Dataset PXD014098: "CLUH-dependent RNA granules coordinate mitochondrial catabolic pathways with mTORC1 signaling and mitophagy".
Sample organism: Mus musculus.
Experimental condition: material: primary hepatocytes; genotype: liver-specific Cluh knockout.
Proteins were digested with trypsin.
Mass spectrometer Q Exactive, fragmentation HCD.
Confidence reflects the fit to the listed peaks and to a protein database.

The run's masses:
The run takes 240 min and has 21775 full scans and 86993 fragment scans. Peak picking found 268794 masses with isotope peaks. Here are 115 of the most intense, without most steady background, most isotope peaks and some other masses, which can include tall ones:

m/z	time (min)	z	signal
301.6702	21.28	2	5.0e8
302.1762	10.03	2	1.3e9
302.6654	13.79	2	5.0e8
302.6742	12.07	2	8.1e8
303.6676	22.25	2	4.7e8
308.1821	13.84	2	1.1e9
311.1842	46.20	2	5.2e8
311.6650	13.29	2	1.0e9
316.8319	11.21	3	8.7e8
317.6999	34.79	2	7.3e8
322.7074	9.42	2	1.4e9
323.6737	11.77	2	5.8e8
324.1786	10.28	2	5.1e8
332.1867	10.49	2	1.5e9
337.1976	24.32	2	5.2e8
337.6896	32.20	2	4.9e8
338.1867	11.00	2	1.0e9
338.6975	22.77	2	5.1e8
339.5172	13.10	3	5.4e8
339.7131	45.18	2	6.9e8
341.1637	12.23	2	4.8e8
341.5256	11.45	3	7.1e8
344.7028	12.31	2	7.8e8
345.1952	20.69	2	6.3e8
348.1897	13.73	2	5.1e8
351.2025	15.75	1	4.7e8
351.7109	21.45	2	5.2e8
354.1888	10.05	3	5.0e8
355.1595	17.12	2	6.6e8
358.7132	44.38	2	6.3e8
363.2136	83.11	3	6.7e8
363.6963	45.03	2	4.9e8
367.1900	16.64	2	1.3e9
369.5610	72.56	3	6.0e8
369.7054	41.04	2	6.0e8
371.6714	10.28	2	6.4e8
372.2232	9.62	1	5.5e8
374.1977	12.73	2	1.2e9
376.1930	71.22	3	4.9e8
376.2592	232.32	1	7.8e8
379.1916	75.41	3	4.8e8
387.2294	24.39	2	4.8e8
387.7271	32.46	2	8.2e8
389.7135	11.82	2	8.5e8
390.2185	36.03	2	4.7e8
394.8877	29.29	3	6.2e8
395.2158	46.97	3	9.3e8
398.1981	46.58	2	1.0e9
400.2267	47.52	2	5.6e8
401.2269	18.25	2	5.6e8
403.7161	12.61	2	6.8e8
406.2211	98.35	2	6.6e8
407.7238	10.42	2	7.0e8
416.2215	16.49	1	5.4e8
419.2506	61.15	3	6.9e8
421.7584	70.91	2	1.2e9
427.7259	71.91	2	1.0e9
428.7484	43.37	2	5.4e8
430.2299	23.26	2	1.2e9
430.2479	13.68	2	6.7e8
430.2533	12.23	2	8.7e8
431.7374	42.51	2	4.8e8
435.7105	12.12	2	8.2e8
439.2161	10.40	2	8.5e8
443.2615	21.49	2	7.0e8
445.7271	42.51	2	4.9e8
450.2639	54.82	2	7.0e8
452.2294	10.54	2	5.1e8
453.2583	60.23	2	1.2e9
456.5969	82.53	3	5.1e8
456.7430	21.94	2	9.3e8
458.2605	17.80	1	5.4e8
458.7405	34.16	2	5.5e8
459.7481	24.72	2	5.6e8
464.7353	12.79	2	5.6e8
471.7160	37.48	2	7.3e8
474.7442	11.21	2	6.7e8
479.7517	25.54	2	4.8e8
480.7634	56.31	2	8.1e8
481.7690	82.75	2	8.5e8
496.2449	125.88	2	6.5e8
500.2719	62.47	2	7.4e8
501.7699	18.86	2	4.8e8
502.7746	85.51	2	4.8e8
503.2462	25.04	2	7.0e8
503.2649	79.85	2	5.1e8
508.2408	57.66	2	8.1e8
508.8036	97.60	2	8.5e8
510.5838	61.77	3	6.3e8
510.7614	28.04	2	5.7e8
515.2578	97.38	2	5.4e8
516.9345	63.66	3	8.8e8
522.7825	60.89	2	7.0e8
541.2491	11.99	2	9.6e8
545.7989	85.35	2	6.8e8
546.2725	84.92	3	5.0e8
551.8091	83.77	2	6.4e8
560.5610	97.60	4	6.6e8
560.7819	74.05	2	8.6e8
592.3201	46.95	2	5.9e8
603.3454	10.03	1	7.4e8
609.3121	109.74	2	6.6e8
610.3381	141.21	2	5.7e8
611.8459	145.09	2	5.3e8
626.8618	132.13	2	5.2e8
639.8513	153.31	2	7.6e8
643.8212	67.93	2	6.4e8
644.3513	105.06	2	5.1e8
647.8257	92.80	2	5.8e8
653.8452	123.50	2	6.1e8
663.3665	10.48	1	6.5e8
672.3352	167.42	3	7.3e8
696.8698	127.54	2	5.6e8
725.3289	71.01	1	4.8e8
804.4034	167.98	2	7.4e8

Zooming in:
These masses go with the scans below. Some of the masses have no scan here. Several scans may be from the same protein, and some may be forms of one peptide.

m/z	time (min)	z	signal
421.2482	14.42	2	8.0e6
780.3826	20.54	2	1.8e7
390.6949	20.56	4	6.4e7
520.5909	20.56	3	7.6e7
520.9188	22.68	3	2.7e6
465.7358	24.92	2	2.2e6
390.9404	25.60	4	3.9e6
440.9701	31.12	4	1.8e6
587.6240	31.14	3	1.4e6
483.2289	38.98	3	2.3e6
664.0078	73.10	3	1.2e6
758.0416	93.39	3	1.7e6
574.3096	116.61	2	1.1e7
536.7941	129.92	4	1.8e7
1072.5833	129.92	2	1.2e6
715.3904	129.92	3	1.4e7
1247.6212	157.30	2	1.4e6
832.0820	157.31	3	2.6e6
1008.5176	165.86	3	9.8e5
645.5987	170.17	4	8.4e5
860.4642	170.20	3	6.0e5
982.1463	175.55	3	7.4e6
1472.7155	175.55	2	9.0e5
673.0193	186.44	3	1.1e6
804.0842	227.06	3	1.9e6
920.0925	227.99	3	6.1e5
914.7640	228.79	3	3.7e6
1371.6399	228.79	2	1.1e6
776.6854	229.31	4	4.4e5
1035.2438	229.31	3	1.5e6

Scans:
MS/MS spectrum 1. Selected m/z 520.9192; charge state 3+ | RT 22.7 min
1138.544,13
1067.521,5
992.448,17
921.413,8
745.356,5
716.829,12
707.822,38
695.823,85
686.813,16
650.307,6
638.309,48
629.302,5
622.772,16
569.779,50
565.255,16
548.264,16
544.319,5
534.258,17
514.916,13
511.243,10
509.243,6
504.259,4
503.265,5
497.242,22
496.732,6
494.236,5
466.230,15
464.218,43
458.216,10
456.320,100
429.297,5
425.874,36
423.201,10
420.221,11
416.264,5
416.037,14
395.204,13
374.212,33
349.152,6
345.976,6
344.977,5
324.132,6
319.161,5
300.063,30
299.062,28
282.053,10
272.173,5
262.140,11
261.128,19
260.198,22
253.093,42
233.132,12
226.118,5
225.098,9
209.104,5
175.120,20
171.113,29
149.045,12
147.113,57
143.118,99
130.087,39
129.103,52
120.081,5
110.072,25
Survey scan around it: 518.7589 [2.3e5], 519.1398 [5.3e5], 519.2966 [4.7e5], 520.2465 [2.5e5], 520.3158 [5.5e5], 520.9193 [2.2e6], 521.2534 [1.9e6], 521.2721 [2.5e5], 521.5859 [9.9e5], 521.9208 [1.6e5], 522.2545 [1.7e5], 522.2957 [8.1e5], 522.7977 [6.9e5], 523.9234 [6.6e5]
Peak annotations:
147.113: y1 +K
262.140: y2 +D
319.161: y3 +G
466.230: y4 +F
1067.521: y9
534.258: y9++
1138.544: y10 +A
569.779: y10++
638.309: y11++ +H
425.874: y11+++
695.823: y12++ +D
464.218: y12+++
745.356: y13++ +V
497.242: y13+++
171.113: b2 +AV
423.201: b4 +DH
494.236: b5 +A
548.264: b10++
650.307: b12++ +FG
707.822: b13++ +D
129.103: y1-H2O
130.087: y1-NH3
629.302: y11-H2O++
686.813: y12-H2O++
143.118: a2
395.204: a4
514.916: p-H2O+++
209.104: int HA
225.098: int DH-CO
253.093: int DH
324.132: int DHA
110.072: immonium H
120.081: immonium F
Peptide matches: {"AVDHATNRTQ[+0.9840]FGDK": 0.55, "AVDHATN[+0.9840]RTQFGDK": 0.40}
The peaks do not settle the modification site.
Source protein: Very long-chain specific acyl-CoA dehydrogenase, mitochondrial (Acadvl, P50544)

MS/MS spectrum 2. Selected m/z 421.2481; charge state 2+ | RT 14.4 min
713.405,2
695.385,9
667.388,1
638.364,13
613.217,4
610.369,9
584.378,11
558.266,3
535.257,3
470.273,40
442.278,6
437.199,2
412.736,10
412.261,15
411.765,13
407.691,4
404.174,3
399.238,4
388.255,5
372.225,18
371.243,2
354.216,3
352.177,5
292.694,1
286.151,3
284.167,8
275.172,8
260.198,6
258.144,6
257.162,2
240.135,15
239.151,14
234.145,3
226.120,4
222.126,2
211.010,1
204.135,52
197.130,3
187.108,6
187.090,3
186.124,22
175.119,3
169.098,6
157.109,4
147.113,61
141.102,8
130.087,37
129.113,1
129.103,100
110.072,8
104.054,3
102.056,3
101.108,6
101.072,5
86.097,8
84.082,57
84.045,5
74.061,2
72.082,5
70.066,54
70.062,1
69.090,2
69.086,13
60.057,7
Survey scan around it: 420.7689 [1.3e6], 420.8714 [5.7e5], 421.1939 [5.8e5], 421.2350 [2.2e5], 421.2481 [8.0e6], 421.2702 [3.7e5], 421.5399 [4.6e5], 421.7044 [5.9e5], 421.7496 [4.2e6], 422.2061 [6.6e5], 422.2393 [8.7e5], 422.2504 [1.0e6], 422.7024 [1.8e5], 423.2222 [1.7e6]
Peak annotations:
147.113: y1 +K
204.135: y2 +G
275.172: y3 +A
372.225: y4 +P
286.151: b2 +RE
399.238: b3 +L
470.273: b4 +A
284.167: b5++ +P
638.364: b6 +A
695.385: b7 +G
129.103: y1-H2O
130.087: y1-NH3
186.124: y2-H2O
187.108: y2-NH3
257.162: y3-H2O
258.144: y3-NH3
354.216: y4-H2O
129.113: a1
371.243: a3
442.278: a4
610.369: a6
667.388: a7
412.736: p-NH3++
141.102: int AP-CO
169.098: int AP
226.120: int PAG
240.135: int APA
70.066: immonium P
84.045: immonium E-H2O
84.082: immonium K-NH3
86.097: immonium L/I
101.108: immonium K
102.056: immonium E
Peptide matches: {"RELAPAGK": 0.99}
Source protein: AFG1-like ATPase (Afg1l, Q3V384)

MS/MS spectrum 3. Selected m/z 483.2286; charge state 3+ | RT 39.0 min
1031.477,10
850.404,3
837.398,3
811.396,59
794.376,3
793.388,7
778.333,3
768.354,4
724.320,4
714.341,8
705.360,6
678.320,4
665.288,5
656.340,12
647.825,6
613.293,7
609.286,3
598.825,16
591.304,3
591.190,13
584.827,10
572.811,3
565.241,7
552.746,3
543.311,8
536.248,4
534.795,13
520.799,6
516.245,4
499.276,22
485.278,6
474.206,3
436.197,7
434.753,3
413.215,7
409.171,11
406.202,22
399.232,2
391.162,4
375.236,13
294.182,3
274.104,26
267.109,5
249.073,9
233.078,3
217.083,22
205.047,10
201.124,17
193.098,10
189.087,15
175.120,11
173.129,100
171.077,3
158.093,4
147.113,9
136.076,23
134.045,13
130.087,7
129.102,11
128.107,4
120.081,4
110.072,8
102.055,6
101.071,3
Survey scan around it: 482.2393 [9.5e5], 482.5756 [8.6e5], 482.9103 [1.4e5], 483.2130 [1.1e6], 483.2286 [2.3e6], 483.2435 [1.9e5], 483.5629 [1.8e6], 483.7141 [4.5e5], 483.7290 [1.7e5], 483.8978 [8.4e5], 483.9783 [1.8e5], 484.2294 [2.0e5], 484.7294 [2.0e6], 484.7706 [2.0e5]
Peak annotations:
147.113: y1 +K
413.215: y3 +HE
613.293: y5 +AQ[+0.9840]
714.341: y6 +T
811.396: y7 +P
406.202: y7++
1031.477: y9 +GY
516.245: y9++
201.124: b2 +SL
129.102: y1-H2O
130.087: y1-NH3
793.388: y7-H2O
794.376: y7-NH3
173.129: a2
189.087: int SE-CO
217.083: int SE
267.109: int Q[+0.9840]H
274.104: int SEG
536.248: int PTAQ[+0.9840]H
665.288: int PTAQ[+0.9840]HE
102.055: immonium E
110.072: immonium H
136.076: immonium Y
Peptide matches: {"SLSEGYPTAQ[+0.9840]HEK": 0.95}
Source protein: Very long-chain specific acyl-CoA dehydrogenase, mitochondrial (Acadvl, P50544)

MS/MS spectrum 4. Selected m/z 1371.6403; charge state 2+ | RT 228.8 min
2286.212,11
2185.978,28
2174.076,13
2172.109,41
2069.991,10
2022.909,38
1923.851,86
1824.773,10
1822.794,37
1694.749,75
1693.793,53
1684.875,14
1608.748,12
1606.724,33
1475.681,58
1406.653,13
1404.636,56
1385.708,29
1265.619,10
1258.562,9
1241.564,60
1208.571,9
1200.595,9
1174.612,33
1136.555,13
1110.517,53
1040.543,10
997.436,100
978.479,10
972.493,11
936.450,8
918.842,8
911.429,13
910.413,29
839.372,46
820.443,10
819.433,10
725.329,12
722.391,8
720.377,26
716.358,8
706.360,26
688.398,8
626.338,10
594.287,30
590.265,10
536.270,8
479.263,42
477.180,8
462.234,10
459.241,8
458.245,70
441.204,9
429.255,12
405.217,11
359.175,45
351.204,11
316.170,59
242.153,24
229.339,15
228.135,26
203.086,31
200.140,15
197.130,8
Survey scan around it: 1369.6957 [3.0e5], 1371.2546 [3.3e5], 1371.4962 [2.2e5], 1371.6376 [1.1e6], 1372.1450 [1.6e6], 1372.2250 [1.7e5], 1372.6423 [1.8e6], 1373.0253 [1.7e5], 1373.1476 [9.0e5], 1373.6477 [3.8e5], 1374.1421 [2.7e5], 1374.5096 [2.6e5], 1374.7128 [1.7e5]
Peak annotations:
351.204: y3 +GFK
479.263: y4 +Q
594.287: y5 +D
725.329: y6 +M
839.372: y7 +N
910.413: y8 +A
997.436: y9 +S
1110.517: y10 +L
1241.564: y11 +M
1404.636: y12 +Y
1475.681: y13 +A
1606.724: y14 +M
1822.794: y16 +ES
1923.851: y17 +T
2022.909: y18 +V
2185.978: y19 +Y
203.086: b2 +MA
316.170: b3 +I
429.255: b4 +L
720.377: b6 +QY
819.433: b7 +V
1136.555: b10 +TES
462.234: y4-NH3
242.153: int LQ
405.217: int LQY
820.443: b7 iso1
Peptide matches: {"MAILQYVTESMAYMLSANMDQGFK": 0.99}
Source protein: Very long-chain specific acyl-CoA dehydrogenase, mitochondrial (Acadvl, P50544)

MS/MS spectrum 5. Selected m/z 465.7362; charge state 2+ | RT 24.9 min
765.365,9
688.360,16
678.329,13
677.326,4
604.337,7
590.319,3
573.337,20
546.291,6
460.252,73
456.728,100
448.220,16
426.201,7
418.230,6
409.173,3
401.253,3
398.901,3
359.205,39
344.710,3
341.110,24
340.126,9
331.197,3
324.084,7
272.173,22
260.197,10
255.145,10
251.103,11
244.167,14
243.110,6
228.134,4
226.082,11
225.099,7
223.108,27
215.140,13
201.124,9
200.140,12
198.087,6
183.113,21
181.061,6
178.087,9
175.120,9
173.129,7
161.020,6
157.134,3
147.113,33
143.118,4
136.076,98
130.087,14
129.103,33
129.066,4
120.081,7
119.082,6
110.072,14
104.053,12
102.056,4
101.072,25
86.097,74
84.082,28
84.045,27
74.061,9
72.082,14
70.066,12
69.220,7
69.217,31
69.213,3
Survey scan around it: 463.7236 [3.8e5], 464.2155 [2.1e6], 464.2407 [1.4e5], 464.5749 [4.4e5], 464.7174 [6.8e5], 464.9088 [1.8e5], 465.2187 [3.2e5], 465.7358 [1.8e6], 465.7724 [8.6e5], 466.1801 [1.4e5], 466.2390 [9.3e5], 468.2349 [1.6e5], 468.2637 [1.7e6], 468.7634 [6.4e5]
Peak annotations:
175.120: y1 +R
272.173: y2 +P
359.205: y3 +S
460.252: y4 +T
573.337: y5 +L
688.360: y6 +D
243.110: b2 +QN
255.145: y2-NH3
225.099: b2-H2O
226.082: b2-NH3
340.126: b3-H2O
341.110: b3-NH3
101.072: a1
456.728: p-H2O++
215.140: int LT
70.066: immonium P
74.061: immonium T
84.045: immonium Q-NH3
86.097: immonium L/I
Peptide matches: {"QNDLTSPR": 0.99}
Source protein: AFG1-like ATPase (Afg1l, Q3V384)
Probably mixed in: YSMQSSPK [z=2] - y1 147.113, y2 244.167, b2 251.103, y3 331.197, y4 418.230, y5 546.291, y6 677.326

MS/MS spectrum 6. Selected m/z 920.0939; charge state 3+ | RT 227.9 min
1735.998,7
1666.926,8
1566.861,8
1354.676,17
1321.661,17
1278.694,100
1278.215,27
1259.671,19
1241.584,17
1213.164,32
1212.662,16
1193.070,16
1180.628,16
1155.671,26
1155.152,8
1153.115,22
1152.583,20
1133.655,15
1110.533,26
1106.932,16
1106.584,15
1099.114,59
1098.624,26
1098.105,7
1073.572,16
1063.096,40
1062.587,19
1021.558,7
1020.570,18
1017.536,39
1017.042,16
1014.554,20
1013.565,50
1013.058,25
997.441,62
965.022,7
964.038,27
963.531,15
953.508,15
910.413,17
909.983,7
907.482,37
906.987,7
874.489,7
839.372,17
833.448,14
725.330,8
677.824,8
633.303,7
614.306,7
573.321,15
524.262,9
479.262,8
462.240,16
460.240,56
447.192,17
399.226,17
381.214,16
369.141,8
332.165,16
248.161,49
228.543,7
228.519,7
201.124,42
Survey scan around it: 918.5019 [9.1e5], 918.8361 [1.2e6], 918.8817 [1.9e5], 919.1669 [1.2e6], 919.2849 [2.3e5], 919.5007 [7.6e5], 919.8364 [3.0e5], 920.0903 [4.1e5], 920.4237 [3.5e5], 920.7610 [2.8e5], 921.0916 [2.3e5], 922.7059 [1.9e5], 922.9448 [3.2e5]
Relative to scan 4, this peptide measures about 15.99 Da heavier. Shared peaks include scan 4's y4, y6, y7, y8, y9, y10 and y11. Shifted by that mass: that scan's b3 to 332.165.
Peak annotations:
479.262: y4
725.330: y6 +MD
839.372: y7 +N
910.413: y8 +A
997.441: y9 +S
1110.533: y10 +L
1241.584: y11 +M
332.165: b3 +M[+15.9949]AI
1152.583: b10
462.240: y4-NH3
447.192: y8-NH3++
Peptide matches: {"M[+15.9949]AILQYVTESMAYMLSANMDQGFK": 0.80, "MAILQYVTESM[+15.9949]AYMLSANMDQGFK": 0.10}
The peaks do not settle the modification site.
Source protein: Very long-chain specific acyl-CoA dehydrogenase, mitochondrial (Acadvl, P50544)

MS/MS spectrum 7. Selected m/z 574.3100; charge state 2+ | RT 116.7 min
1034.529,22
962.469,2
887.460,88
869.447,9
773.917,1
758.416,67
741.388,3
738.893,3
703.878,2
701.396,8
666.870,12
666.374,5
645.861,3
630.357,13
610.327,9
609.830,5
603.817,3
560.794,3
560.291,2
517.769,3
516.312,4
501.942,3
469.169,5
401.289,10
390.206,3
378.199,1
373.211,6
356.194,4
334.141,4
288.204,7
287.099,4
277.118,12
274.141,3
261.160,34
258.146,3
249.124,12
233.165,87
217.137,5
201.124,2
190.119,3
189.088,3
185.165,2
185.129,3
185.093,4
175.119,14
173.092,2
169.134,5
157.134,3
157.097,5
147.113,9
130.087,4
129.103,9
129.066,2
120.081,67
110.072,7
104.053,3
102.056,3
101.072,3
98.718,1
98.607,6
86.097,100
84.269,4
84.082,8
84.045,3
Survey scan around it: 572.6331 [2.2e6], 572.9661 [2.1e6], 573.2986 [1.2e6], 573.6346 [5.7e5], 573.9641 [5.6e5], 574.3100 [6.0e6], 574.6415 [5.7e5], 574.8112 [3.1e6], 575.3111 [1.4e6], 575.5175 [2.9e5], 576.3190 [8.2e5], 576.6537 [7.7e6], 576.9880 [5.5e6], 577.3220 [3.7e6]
Peak annotations:
175.119: y1 +R
288.204: y2 +L
401.289: y3 +I
516.312: y4 +D
630.357: y5 +N
701.396: y6 +A
758.416: y7 +G
887.460: y8 +E
1034.529: y9 +F
517.769: y9++
261.160: b2 +IF
390.206: b3 +E
741.388: y7-NH3
869.447: y8-H2O
233.165: a2
101.072: int GA-CO
129.066: int GA
249.124: int FE-CO
277.118: int FE
334.141: int FEG
84.045: immonium E-H2O
86.097: immonium L/I
102.056: immonium E
120.081: immonium F
Peptide matches: {"IFEGANDILR": 0.99}
Source protein: Very long-chain specific acyl-CoA dehydrogenase, mitochondrial (Acadvl, P50544)

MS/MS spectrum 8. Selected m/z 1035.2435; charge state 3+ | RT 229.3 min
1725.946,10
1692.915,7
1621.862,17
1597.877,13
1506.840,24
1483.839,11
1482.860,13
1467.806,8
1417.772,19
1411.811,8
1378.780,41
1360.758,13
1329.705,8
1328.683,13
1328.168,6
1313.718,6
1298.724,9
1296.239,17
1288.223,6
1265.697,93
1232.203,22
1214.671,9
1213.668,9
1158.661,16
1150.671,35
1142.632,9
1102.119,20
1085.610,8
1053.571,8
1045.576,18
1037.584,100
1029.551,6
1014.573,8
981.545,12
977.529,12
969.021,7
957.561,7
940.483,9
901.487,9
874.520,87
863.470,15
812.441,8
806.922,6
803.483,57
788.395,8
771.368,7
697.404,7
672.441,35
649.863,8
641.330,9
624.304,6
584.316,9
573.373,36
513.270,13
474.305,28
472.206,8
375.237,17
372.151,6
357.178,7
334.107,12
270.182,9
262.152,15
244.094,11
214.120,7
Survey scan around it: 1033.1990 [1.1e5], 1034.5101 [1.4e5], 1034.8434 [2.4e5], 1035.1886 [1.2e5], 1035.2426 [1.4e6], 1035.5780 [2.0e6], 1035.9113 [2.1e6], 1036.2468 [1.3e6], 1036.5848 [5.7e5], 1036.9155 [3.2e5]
Peak annotations:
262.152: y2 +SR
375.237: y3 +L
474.305: y4 +V
573.373: y5 +V
672.441: y6 +V
803.483: y7 +M
874.520: y8 +A
1037.584: y9 +Y
1150.671: y10 +L
1265.697: y11 +D
1378.780: y12 +I
1506.840: y14 +GA
1621.862: y15 +D
1692.915: y16 +A
981.545: y18++ +RL
1045.576: y19++ +Q
1102.119: y20++ +L
1158.661: y21++ +L
1232.203: y22++ +F
1296.239: y23++ +Q
1360.758: y24++ +E
1417.772: y25++ +N
270.182: b3 +GIV
513.270: b5 +NE
641.330: b6 +Q
788.395: b7 +F
901.487: b8 +L
1014.573: b9 +L
1142.632: b10 +Q
1298.724: b11 +R
649.863: b11++
1411.811: b12 +L
1482.860: b13 +A
1597.877: b14 +D
1725.946: b16 +GA
863.470: b16++
977.529: b18++ +ID
624.304: b6-NH3
771.368: b7-NH3
697.404: b12-H2O++
969.021: b18-NH3++
1029.551: p-NH3+++
214.120: int VN
244.094: int NE
357.178: int LADG
372.151: int NEQ
Peptide matches: {"GIVNEQFLLQRLADGAIDLYAMVVVLSR": 0.99}
Source protein: Very long-chain specific acyl-CoA dehydrogenase, mitochondrial (Acadvl, P50544)

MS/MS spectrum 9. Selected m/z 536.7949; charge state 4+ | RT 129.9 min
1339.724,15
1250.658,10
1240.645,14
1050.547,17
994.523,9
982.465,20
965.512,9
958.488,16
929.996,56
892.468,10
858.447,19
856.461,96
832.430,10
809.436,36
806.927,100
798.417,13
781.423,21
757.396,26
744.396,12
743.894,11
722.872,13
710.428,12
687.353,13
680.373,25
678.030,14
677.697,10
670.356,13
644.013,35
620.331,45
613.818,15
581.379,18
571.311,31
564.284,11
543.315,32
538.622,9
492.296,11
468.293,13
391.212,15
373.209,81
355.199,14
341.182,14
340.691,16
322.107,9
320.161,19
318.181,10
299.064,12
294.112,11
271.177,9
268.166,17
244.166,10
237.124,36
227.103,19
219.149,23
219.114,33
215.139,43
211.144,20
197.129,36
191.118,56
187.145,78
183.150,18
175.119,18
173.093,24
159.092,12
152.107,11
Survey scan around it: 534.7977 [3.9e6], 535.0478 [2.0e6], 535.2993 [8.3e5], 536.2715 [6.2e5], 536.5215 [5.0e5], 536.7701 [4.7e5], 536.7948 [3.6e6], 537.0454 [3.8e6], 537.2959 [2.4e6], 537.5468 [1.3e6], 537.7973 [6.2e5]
Peak annotations:
373.209: y3 +PEK
543.315: y5 +GL
680.373: y6 +H
340.691: y6++
781.423: y7 +T
391.212: y7++
571.311: y11++
757.396: y14++ +ERS
806.927: y15++ +V
856.461: y16++ +V
929.996: y17++ +F
620.331: y17+++
965.512: y18++ +A
644.013: y18+++
677.697: y19+++ +T
215.139: b2 +IT
355.199: y3-H2O
798.417: y15-NH3++
197.129: b2-H2O
268.166: b3-H2O
187.145: a2
173.093: int TA
183.150: int LP-CO
191.118: int AF-CO
211.144: int LP
219.114: int AF
227.103: int PE
318.181: int AFV
320.161: int TAF
678.030: y19+++ iso1
Peptide matches: {"ITAFVVERSFGGVTHGLPEK": 0.99}
Source protein: Very long-chain specific acyl-CoA dehydrogenase, mitochondrial (Acadvl, P50544)

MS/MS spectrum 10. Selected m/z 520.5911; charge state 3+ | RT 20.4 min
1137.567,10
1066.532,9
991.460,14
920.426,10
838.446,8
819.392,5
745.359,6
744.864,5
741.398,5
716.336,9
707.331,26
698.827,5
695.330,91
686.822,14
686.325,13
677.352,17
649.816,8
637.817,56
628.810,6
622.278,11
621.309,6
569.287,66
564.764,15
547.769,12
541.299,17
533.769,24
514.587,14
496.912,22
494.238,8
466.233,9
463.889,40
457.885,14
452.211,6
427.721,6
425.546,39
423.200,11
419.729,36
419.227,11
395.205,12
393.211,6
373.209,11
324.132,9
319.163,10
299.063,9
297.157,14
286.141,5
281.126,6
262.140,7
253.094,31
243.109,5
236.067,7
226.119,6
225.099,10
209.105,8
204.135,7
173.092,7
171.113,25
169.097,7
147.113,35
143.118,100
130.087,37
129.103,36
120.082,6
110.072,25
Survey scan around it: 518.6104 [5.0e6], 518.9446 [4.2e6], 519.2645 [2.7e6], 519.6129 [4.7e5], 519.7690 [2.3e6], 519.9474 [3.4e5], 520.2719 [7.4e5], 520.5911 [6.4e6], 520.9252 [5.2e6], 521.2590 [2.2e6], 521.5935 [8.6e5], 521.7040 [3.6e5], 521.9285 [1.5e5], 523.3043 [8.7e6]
Peak annotations:
147.113: y1 +K
262.140: y2 +D
319.163: y3 +G
466.233: y4 +F
1066.532: y9
533.769: y9++
1137.567: y10 +A
569.287: y10++
637.817: y11++ +H
425.546: y11+++
463.889: y12+++ +D
744.864: y13++ +V
496.912: y13+++
171.113: b2 +AV
286.141: b3 +D
423.200: b4 +H
494.238: b5 +A
547.769: b10++
621.309: b11++ +F
649.816: b12++ +G
707.331: b13++ +D
129.103: y1-H2O
130.087: y1-NH3
628.810: y11-H2O++
686.325: y12-H2O++
686.822: y12-NH3++
143.118: a2
395.205: a4
514.587: p-H2O+++
173.092: int AT
209.105: int HA
225.099: int DH-CO
253.094: int DH
324.132: int DHA
110.072: immonium H
120.082: immonium F
745.359: y13++ iso1
Peptide matches: {"AVDHATNRTQFGDK": 0.99}
Source protein: Very long-chain specific acyl-CoA dehydrogenase, mitochondrial (Acadvl, P50544)

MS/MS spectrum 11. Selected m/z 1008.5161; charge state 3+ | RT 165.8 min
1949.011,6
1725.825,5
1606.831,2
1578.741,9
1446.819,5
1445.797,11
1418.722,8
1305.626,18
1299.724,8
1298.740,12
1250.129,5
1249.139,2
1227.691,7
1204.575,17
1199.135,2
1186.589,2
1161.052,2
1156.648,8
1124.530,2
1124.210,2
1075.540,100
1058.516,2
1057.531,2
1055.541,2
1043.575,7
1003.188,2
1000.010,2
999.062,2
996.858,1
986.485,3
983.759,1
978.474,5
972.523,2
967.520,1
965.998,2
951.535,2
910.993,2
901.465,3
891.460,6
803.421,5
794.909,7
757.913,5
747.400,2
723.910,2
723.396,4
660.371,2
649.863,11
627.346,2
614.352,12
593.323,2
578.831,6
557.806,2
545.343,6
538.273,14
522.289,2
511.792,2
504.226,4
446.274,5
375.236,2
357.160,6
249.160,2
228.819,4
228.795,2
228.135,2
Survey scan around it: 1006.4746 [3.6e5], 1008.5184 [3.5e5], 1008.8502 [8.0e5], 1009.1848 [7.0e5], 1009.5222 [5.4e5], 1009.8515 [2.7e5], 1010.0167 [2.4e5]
Peak annotations:
375.236: y3 +SIR
446.274: y4 +A
545.343: y5 +V
660.371: y6 +D
747.400: y7 +S
891.460: y9 +SG
978.474: y10 +S
1075.540: y11 +P
538.273: y11++
1204.575: y12 +E
1305.626: y13 +T
1418.722: y14 +L
1578.741: y15 +C[+57.0215]
1725.825: y16 +F
972.523: b9
1043.575: b10 +A
522.289: b10++
1156.648: b11 +L
578.831: b11++
1227.691: b12 +A
614.352: b12++
1298.740: b13 +A
649.863: b13++
1445.797: b14 +F
723.396: b14++
803.421: b15++ +C[+57.0215]
1949.011: b18 +LTE
1057.531: y11-H2O
1058.516: y11-NH3
1186.589: y12-H2O
794.909: b15-NH3++
901.465: b17-H2O++
965.998: b18-H2O++
249.160: a2
Peptide matches: {"YLPRVASGQALAAFC[+57.0215]LTEPSSGSDVASIR": 0.99}
Source protein: Very long-chain specific acyl-CoA dehydrogenase, mitochondrial (Acadvl, P50544)

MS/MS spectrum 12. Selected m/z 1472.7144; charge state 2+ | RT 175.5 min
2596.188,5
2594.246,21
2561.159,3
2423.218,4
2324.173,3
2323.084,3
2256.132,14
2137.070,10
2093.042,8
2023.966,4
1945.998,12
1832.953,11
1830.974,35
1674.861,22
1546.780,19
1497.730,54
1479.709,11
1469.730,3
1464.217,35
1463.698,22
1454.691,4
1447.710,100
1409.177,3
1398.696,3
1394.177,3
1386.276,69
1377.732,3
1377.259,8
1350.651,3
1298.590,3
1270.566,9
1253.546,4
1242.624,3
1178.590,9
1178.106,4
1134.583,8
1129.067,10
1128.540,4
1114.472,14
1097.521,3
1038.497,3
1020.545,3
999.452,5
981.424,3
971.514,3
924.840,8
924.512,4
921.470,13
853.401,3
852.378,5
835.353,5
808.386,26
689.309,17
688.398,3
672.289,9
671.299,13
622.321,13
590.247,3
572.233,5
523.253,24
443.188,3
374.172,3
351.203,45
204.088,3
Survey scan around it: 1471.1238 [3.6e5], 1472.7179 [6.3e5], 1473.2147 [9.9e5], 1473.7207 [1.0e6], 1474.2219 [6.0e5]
Peak annotations:
351.203: y3 +GFK
523.253: y5 +GD
622.321: y6 +V
808.386: y8 +GE
921.470: y9 +L
1020.545: y10 +V
1134.583: y11 +N
1350.651: y13 +SE
1447.710: y14 +P
1546.780: y15 +V
1674.861: y16 +K
1830.974: y18 +GV
1945.998: y19 +D
2093.042: y20 +F
2256.132: y21 +Y
1178.106: y22++ +V
1242.624: y23++ +E
374.172: b4
590.247: b6 +SE
689.309: b7 +V
852.378: b8 +Y
999.452: b9 +F
1114.472: b10 +D
1270.566: b12 +GV
1497.730: b14 +KV
2023.966: b19
2137.070: b20 +L
2323.084: b22 +GE
2594.246: b25 +VGD
443.188: b5-H2O
572.233: b6-H2O
671.299: b7-H2O
672.289: b7-NH3
835.353: b8-NH3
981.424: b9-H2O
1253.546: b12-NH3
1479.709: b14-H2O
1469.730: a14
1463.698: p-H2O++
1464.217: p-NH3++
Peptide matches: {"ASNTSEVYFDGVKVPSENVLGEVGDGFK": 0.99}
Source protein: Very long-chain specific acyl-CoA dehydrogenase, mitochondrial (Acadvl, P50544)

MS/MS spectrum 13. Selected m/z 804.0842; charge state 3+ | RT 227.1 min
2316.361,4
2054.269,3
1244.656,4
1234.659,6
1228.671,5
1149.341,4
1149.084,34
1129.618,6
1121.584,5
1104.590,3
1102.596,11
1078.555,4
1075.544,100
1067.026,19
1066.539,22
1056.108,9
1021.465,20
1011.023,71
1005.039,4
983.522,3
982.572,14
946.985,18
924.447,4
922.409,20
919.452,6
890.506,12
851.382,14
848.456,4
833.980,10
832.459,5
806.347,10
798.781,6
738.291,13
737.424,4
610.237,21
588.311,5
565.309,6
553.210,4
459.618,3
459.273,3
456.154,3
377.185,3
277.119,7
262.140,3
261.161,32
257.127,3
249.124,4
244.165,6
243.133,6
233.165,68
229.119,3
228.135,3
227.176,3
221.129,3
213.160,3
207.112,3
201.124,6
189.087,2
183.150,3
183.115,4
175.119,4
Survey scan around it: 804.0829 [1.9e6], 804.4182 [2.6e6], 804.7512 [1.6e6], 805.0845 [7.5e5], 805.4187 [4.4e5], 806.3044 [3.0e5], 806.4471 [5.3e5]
Peak annotations:
262.140: y2 +DK
553.210: y4 +C[+57.0215]M
610.237: y5 +G
738.291: y6 +Q
851.382: y7 +L
922.409: y8 +A
1021.465: y9 +V
832.459: y14++
946.985: y16++ +ND
1011.023: y18++ +GA
1075.544: y19++ +E
1149.084: y20++ +F
261.161: b2 +IF
1129.618: b10
565.309: b10++
1067.026: y19-NH3++
1066.539: b19-NH3++
233.165: a2
201.124: int DI-CO
227.176: int IL
229.119: int DI
249.124: int FE-CO
277.119: int FE
Peptide matches: {"IFEGANDILRLFVALQGC[+57.0215]MDK": 0.99}
Source protein: Very long-chain specific acyl-CoA dehydrogenase, mitochondrial (Acadvl, P50544)

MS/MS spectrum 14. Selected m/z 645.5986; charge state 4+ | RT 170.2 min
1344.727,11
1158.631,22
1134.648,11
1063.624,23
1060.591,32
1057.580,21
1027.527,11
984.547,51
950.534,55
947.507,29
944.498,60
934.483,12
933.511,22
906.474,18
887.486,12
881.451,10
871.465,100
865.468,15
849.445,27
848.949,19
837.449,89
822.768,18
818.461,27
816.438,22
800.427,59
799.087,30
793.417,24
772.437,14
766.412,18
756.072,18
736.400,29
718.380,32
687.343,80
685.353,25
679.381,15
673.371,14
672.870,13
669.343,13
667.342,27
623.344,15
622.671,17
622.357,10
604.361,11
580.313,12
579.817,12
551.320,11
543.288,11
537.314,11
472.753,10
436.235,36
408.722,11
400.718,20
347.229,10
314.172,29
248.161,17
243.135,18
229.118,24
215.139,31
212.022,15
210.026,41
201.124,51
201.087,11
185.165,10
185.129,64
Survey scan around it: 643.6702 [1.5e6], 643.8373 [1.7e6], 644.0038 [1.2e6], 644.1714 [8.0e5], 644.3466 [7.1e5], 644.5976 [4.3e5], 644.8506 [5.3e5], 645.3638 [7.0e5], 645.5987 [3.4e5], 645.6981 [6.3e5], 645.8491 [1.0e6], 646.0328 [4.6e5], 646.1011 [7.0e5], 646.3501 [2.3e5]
Peak annotations:
551.320: y5
679.381: y6 +Q
816.438: y7 +H
408.722: y7++
944.498: y9 +GA
472.753: y9++
1057.580: y10 +L
1158.631: y11 +T
579.817: y11++
1344.727: y13 +SV
672.870: y13++
622.671: y18+++
1027.527: y20++ +GM
685.353: y20+++
718.380: y21+++ +V
756.072: y22+++ +I
799.087: y23+++ +E
822.768: y24+++ +A
185.129: b2 +LA
314.172: b3 +E
580.313: y11++ iso1
673.371: y13++ iso1
Peptide matches: {"LAEIVGMHDLGVSVTLGAHQSIGFK": 0.99}
Source protein: Very long-chain specific acyl-CoA dehydrogenase, mitochondrial (Acadvl, P50544)
Probably mixed in: RTAVDSGIALLTNFQVTK [z=3] - y2 248.161, y3 347.229, b5 543.288, y5 622.357, b7 687.343, y6 736.400, b8 800.427, y7 837.449, b9 871.465, y8 950.534, b10 984.547, y9 1063.624, y10 1134.648

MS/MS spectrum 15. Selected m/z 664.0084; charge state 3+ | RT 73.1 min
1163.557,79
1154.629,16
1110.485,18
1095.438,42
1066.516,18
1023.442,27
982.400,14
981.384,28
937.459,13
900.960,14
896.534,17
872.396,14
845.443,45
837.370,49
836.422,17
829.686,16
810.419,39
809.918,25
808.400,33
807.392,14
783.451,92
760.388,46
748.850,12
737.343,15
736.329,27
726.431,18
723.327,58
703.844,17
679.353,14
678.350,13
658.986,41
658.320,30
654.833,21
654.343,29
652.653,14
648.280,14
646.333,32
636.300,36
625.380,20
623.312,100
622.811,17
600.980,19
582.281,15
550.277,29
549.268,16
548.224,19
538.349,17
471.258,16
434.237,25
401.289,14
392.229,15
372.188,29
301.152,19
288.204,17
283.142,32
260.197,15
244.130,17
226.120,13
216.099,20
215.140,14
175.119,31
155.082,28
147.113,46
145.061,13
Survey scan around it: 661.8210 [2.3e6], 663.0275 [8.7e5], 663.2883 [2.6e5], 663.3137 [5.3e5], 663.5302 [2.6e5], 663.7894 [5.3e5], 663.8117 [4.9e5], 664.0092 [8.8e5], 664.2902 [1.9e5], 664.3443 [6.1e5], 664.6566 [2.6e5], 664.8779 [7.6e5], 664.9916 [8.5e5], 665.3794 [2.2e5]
Peak annotations:
175.119: y1 +R
434.237: y4 +AST
549.268: y5 +D
636.300: y6 +S
723.327: y7 +S
836.422: y8 +L
937.459: y9 +T
1066.516: y10 +E
1163.557: y11 +P
582.281: y11++
646.333: y12++ +K
703.844: y13++ +D
760.388: y14++ +L
809.918: y15++ +V
845.443: y16++ +A
301.152: b3 +ATQ
372.188: b4 +A
471.258: b5 +V
900.960: y17-NH3++
155.082: b2-H2O
283.142: b3-H2O
810.419: y15++ iso1
Peptide matches: {"ATQAVLDKPETLSSDASTR": 0.99}
Source protein: Very long-chain specific acyl-CoA dehydrogenase, mitochondrial (Acadvl, P50544)

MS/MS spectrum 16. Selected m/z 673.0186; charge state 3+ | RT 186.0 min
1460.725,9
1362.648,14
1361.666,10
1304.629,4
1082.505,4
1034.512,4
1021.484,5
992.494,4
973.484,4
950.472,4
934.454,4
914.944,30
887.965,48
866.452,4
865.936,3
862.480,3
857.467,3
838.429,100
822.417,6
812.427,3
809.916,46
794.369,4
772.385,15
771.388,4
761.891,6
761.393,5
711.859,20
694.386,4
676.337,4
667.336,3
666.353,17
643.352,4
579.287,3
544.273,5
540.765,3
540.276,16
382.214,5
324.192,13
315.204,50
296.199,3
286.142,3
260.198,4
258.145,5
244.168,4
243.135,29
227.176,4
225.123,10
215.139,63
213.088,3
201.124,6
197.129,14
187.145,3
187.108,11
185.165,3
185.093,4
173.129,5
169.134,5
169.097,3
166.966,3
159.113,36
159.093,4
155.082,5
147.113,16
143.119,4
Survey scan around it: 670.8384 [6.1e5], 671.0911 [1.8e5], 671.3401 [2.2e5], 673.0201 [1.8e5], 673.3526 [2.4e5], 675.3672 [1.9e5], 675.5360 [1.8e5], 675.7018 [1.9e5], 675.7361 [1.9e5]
Peak annotations:
147.113: y1 +K
315.204: y3 +PA
544.273: y5 +ND
772.385: y7 +EV
676.337: y11++
711.859: y12++ +A
761.393: y13++ +V
809.916: y14++ +P
838.429: y15++ +G
887.965: y16++ +V
243.135: b2 +EL
201.124: y2-NH3
225.123: b2-H2O
324.192: b3-H2O
215.139: a2
155.082: int GP
169.097: int PA
169.134: int PV-CO
185.093: int DP-CO
197.129: int PV
213.088: int DP
761.891: y13++ iso1
Peptide matches: {"ELVGPVARFFEEVNDPAK": 0.99}
Source protein: Very long-chain specific acyl-CoA dehydrogenase, mitochondrial (Acadvl, P50544)

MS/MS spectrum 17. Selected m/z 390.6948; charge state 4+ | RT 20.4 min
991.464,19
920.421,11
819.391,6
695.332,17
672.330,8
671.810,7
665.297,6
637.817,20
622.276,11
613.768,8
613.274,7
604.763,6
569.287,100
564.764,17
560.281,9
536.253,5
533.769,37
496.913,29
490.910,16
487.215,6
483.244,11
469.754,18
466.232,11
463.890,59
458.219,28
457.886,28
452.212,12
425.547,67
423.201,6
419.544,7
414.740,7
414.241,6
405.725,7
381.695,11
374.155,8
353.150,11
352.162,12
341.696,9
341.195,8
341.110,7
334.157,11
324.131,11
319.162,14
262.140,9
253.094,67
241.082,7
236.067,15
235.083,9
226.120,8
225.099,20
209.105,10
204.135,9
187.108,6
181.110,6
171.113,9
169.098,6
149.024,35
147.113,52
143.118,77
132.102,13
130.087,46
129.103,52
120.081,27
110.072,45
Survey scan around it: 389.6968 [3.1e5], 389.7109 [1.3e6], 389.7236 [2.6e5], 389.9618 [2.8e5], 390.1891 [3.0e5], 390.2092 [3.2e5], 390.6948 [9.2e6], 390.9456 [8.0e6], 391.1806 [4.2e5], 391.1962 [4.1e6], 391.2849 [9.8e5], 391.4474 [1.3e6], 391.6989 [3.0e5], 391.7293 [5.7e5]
The same neutral mass as scan 10, in a different charge state and at about the same time. Recurring here: scan 10's y3, y4, y9++, y10++, y11++, y11+++, y12+++ and y13+++.
Peak annotations:
147.113: y1 +K
262.140: y2 +D
319.162: y3 +G
466.232: y4 +F
695.332: y6 +TQ
483.244: y8++ +NR
533.769: y9++ +T
569.287: y10++ +A
637.817: y11++ +H
425.547: y11+++
463.890: y12+++ +D
496.913: y13+++ +V
171.113: b2 +AV
423.201: b4 +DH
129.103: y1-H2O
130.087: y1-NH3
560.281: y10-H2O++
143.118: a2
181.110: int HA-CO
209.105: int HA
225.099: int DH-CO
253.094: int DH
324.131: int DHA
352.162: int VDH
110.072: immonium H
120.081: immonium F
Peptide matches: {"AVDHATNRTQFGDK": 0.99}
Source protein: Very long-chain specific acyl-CoA dehydrogenase, mitochondrial (Acadvl, P50544)

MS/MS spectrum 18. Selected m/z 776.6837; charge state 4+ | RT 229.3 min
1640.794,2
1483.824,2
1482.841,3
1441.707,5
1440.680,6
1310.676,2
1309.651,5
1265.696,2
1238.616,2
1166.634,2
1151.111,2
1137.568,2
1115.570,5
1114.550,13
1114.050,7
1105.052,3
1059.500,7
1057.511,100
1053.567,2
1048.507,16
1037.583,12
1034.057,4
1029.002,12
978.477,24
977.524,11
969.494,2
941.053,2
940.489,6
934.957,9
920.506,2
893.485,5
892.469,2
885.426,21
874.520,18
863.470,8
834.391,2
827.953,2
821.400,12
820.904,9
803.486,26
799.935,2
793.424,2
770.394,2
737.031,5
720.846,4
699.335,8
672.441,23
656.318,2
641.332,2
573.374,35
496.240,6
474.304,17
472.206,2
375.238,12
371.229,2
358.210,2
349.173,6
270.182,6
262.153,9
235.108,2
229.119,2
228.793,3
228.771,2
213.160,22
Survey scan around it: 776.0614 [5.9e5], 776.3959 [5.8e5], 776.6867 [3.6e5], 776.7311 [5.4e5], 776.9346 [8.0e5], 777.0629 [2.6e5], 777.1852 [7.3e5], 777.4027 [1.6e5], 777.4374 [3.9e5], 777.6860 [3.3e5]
Same neutral mass as scan 8, at another charge and at about the same time. Shared peaks include scan 8's y3, y4, y5, y6, y7, y8, y9 and y11.
Peak annotations:
262.153: y2 +SR
375.238: y3 +L
474.304: y4 +V
573.374: y5 +V
672.441: y6 +V
803.486: y7 +M
874.520: y8 +A
1037.583: y9 +Y
1265.696: y11 +DL
270.182: b3 +GIV
641.332: b6 +NEQ
1482.841: b13
827.953: b15++ +DG
863.470: b16++ +A
977.524: b18++ +ID
1034.057: b19++ +L
1151.111: b21++ +YA
358.210: y3-NH3
496.240: b5-NH3
770.394: b7-H2O
Peptide matches: {"GIVNEQFLLQRLADGAIDLYAMVVVLSR": 0.99}
Source protein: Very long-chain specific acyl-CoA dehydrogenase, mitochondrial (Acadvl, P50544)

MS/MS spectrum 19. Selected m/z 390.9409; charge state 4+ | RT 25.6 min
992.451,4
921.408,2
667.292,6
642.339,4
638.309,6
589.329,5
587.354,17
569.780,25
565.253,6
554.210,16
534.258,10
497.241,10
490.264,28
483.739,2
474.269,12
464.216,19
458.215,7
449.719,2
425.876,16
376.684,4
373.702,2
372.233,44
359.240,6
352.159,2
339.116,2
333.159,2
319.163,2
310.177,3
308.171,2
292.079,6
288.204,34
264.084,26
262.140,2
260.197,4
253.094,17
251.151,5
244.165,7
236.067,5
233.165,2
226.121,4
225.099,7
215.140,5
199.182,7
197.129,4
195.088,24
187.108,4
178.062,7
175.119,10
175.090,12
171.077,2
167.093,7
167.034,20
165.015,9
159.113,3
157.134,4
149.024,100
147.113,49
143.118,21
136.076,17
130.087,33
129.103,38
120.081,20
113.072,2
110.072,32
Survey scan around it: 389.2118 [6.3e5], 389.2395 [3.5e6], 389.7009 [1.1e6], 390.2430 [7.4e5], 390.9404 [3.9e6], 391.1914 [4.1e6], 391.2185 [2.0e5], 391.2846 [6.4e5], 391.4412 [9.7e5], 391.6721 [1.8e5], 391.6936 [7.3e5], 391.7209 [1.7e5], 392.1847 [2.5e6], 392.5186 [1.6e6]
Compared with scan 10, the neutral mass is about 0.98 Da heavier. Shared peaks include scan 10's y1, y2 and y3. Shifted by that mass, divided by the ion's charge: scan 10's y9++ to 534.258, y10++ to 569.780, y11++ to 638.309, y11+++ to 425.876, y12+++ to 464.216.
Peak annotations:
147.113: y1 +K
262.140: y2 +D
319.163: y3 +G
483.739: y8++
534.258: y9++ +T
569.780: y10++ +A
638.309: y11++ +H
425.876: y11+++
464.216: y12+++ +D
497.241: y13+++ +V
129.103: y1-H2O
130.087: y1-NH3
143.118: a2
333.159: int QFG
110.072: immonium H
120.081: immonium F
Peptide matches: {"AVDHATN[+0.9840]RTQFGDK": 0.50, "AVDHATNRTQ[+0.9840]FGDK": 0.45}
The peaks do not settle the modification site.
Source protein: Very long-chain specific acyl-CoA dehydrogenase, mitochondrial (Acadvl, P50544)

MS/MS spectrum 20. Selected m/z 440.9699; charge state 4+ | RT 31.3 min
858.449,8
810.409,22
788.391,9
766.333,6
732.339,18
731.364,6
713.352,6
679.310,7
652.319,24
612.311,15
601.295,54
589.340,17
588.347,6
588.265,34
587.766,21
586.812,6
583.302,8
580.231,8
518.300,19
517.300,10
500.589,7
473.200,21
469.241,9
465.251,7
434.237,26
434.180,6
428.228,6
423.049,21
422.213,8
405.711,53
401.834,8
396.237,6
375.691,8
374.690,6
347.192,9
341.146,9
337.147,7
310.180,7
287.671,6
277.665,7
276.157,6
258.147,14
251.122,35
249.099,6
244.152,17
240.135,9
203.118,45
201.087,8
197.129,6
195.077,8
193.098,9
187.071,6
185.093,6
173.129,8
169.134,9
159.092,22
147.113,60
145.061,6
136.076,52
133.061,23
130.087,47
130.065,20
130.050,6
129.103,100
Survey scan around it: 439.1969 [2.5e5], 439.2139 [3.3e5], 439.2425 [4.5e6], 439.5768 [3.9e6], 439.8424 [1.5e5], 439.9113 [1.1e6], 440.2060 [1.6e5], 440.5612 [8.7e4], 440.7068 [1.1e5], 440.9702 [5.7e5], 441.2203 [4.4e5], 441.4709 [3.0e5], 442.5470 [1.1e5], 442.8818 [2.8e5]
Peak annotations:
147.113: y1 +K
276.157: y2 +E
612.311: y5 +AQH
713.352: y6 +T
810.409: y7 +P
405.711: y7++
258.147: b5++
731.364: b7 +SE
788.391: b8 +G
129.103: y1-H2O
130.087: y1-NH3
193.098: b4-NH3++
136.076: immonium Y
Peptide matches: {"ASRSLSEGYPTAQHEK": 0.99}
Source protein: Very long-chain specific acyl-CoA dehydrogenase, mitochondrial (Acadvl, P50544)

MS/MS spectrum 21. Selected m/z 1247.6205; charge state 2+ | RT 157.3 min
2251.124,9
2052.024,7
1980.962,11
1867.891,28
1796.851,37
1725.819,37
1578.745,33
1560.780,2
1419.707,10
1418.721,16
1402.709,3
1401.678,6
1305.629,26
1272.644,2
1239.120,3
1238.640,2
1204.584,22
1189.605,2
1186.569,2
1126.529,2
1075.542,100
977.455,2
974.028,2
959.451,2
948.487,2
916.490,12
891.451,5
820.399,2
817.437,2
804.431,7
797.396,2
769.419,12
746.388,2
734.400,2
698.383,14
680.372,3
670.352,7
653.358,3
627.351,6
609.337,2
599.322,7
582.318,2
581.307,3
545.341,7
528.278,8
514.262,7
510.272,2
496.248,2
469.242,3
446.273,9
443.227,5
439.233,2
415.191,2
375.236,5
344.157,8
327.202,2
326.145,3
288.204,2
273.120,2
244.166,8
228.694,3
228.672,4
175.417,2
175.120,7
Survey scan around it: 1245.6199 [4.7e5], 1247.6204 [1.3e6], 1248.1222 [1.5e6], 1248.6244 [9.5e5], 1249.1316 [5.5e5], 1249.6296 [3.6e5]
Against scan 11, the neutral mass is about 529.30 Da lighter. Recurring here: scan 11's y5, y9, y11, y12, y13, y14, y15 and y16. Shifted by that mass: that scan's b9 to 443.227 (b5 here), b10 to 514.262 (b6 here), b11 to 627.351 (b7 here), b12 to 698.383 (b8 here), b14 to 916.490 (b10 here).
Peak annotations:
175.120: y1 +R
288.204: y2 +I
375.236: y3 +S
446.273: y4 +A
545.341: y5 +V
804.431: y8 +GSD
891.451: y9 +S
1075.542: y11 +PS
1204.584: y12 +E
1305.629: y13 +T
1418.721: y14 +L
1578.745: y15 +C[+57.0215]
1725.819: y16 +F
1796.851: y17 +A
1867.891: y18 +A
1980.962: y19 +L
2052.024: y20 +A
443.227: b5
514.262: b6 +A
627.351: b7 +L
698.383: b8 +A
769.419: b9 +A
916.490: b10 +F
1189.605: b12 +C[+57.0215]L
1419.707: b14 +TE
1186.569: y12-H2O
496.248: b6-H2O
609.337: b7-H2O
680.372: b8-H2O
1272.644: b13-H2O
1401.678: b14-H2O
1239.120: p-NH3++
273.120: int SGQ
327.202: int ALAA
344.157: int ASGQ
Peptide matches: {"VASGQALAAFC[+57.0215]LTEPSSGSDVASIR": 0.99}
Source protein: Very long-chain specific acyl-CoA dehydrogenase, mitochondrial (Acadvl, P50544)

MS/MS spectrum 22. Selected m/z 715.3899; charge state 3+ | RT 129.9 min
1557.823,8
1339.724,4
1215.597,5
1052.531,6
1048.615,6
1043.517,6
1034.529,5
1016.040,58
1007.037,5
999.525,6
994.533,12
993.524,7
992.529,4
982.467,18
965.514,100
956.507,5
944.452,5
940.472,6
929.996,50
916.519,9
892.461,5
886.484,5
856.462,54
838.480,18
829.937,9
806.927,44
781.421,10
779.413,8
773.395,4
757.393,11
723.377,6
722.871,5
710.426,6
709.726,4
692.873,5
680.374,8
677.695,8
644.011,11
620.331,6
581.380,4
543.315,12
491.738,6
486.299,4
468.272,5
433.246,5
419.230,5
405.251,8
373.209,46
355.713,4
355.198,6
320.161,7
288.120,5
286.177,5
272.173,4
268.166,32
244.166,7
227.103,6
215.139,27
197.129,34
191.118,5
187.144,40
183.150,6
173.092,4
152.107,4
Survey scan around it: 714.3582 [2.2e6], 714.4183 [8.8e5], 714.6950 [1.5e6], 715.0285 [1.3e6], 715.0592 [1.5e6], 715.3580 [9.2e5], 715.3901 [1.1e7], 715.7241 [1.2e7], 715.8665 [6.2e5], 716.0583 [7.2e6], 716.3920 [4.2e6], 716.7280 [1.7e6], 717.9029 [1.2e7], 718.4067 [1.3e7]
Same neutral mass as scan 9, at another charge and at about the same time. Shared peaks include that scan's y14++, y15++, y16++, y17++, y17+++, y18++, y18+++ and y19+++.
Peak annotations:
373.209: y3 +PEK
543.315: y5 +GL
680.374: y6 +H
781.421: y7 +T
994.533: y10 +GGV
692.873: y13++ +RSF
757.393: y14++ +E
806.927: y15++ +V
856.462: y16++ +V
929.996: y17++ +F
620.331: y17+++
965.514: y18++ +A
644.011: y18+++
1016.040: y19++ +T
677.695: y19+++
215.139: b2 +IT
286.177: b3 +A
433.246: b4 +F
916.519: b8
829.937: b16++
886.484: b17++ +L
999.525: b19++ +PE
355.198: y3-H2O
956.507: y18-H2O++
1007.037: y19-H2O++
197.129: b2-H2O
268.166: b3-H2O
187.144: a2
405.251: a4
173.092: int TA
227.103: int PE
320.161: int TAF
419.230: int TAFV
Peptide matches: {"ITAFVVERSFGGVTHGLPEK": 0.99}
Source protein: Very long-chain specific acyl-CoA dehydrogenase, mitochondrial (Acadvl, P50544)

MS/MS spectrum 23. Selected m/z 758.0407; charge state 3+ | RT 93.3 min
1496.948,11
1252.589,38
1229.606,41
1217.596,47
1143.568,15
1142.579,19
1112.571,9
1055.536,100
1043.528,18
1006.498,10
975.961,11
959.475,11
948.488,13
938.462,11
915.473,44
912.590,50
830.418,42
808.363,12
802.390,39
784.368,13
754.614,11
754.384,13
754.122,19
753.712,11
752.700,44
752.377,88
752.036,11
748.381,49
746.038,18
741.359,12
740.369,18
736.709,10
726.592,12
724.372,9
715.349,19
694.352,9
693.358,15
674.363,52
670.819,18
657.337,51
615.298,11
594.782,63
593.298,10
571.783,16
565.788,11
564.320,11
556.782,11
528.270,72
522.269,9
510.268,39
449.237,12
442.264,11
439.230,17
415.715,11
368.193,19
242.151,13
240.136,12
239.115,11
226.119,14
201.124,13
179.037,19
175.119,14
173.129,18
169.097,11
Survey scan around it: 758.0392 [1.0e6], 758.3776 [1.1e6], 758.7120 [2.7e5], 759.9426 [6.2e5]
Peak annotations:
175.119: y1 +R
564.320: y4 +ELF
693.358: y5 +Q[+0.9840]
830.418: y6 +H
415.715: y6++
1055.536: y8 +PQ
528.270: y8++
1142.579: y9 +S
571.783: y9++
1229.606: y10 +S
615.298: y10++
715.349: b6
802.390: b7 +S
915.473: b8 +L
1043.528: b9 +Q
522.269: b9++
565.788: b10++ +S
1217.596: b11 +S
975.961: b17++
670.819: y11-NH3++
784.368: b7-H2O
449.237: b8-H2O++
1112.571: b10-H2O
556.782: b10-H2O++
752.036: p-H2O+++
752.377: p-NH3+++
173.129: int SL-CO
201.124: int SL
226.119: int PQ
242.151: int LQ
Peptide matches: {"IRENMASLQSSPQHQ[+0.9840]ELFR": 0.98}
Source protein: Very long-chain specific acyl-CoA dehydrogenase, mitochondrial (Acadvl, P50544)

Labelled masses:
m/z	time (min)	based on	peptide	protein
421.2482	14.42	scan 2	RELAPAGK	Afg1l
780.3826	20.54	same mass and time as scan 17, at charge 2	AVDHATNRTQFGDK	Acadvl
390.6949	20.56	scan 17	AVDHATNRTQFGDK	Acadvl
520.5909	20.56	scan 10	AVDHATNRTQFGDK	Acadvl
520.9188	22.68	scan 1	AVDHATNRTQ[+0.9840]FGDK (site uncertain)	Acadvl
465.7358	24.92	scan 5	QNDLTSPR	Afg1l
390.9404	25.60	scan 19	AVDHATN[+0.9840]RTQFGDK (site uncertain)	Acadvl
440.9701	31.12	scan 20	ASRSLSEGYPTAQHEK	Acadvl
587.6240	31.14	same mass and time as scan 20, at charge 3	ASRSLSEGYPTAQHEK	Acadvl
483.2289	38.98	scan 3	SLSEGYPTAQ[+0.9840]HEK	Acadvl
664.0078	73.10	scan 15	ATQAVLDKPETLSSDASTR	Acadvl
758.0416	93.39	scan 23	IRENMASLQSSPQHQ[+0.9840]ELFR	Acadvl
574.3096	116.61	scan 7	IFEGANDILR	Acadvl
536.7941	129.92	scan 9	ITAFVVERSFGGVTHGLPEK	Acadvl
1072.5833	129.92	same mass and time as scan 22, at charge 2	ITAFVVERSFGGVTHGLPEK	Acadvl
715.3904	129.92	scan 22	ITAFVVERSFGGVTHGLPEK	Acadvl
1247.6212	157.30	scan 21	VASGQALAAFC[+57.0215]LTEPSSGSDVASIR	Acadvl
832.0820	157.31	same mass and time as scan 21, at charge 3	VASGQALAAFC[+57.0215]LTEPSSGSDVASIR	Acadvl
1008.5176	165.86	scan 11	YLPRVASGQALAAFC[+57.0215]LTEPSSGSDVASIR	Acadvl
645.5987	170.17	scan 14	LAEIVGMHDLGVSVTLGAHQSIGFK	Acadvl
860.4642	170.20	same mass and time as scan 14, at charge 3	LAEIVGMHDLGVSVTLGAHQSIGFK	Acadvl
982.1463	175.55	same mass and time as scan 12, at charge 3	ASNTSEVYFDGVKVPSENVLGEVGDGFK	Acadvl
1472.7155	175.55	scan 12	ASNTSEVYFDGVKVPSENVLGEVGDGFK	Acadvl
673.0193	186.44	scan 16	ELVGPVARFFEEVNDPAK	Acadvl
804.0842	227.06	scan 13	IFEGANDILRLFVALQGC[+57.0215]MDK	Acadvl
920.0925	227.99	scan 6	M[+15.9949]AILQYVTESMAYMLSANMDQGFK (site uncertain)	Acadvl
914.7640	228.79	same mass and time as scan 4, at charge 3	MAILQYVTESMAYMLSANMDQGFK	Acadvl
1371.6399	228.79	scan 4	MAILQYVTESMAYMLSANMDQGFK	Acadvl
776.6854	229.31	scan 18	GIVNEQFLLQRLADGAIDLYAMVVVLSR	Acadvl
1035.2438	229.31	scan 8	GIVNEQFLLQRLADGAIDLYAMVVVLSR	Acadvl

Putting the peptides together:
- Scans 1, 3, 4, 6, 7, 8, 9, 10, 11, 12, 13, 14, 15, 16, 17, 18, 19, 20, 21, 22 and 23: 15 peptides of Very long-chain specific acyl-CoA dehydrogenase, mitochondrial (Acadvl, P50544). These scans cover residues 45-63, 105-122, 164-188, 202-230, 280-299, 305-332, 360-373, 387-410, 461-481, 558-601 and 615-633 of its 656 residues.
- Scans 2 and 5: 2 peptides of AFG1-like ATPase (Afg1l, Q3V384). These scans cover residues 286-293 and 318-325 of its 480 residues.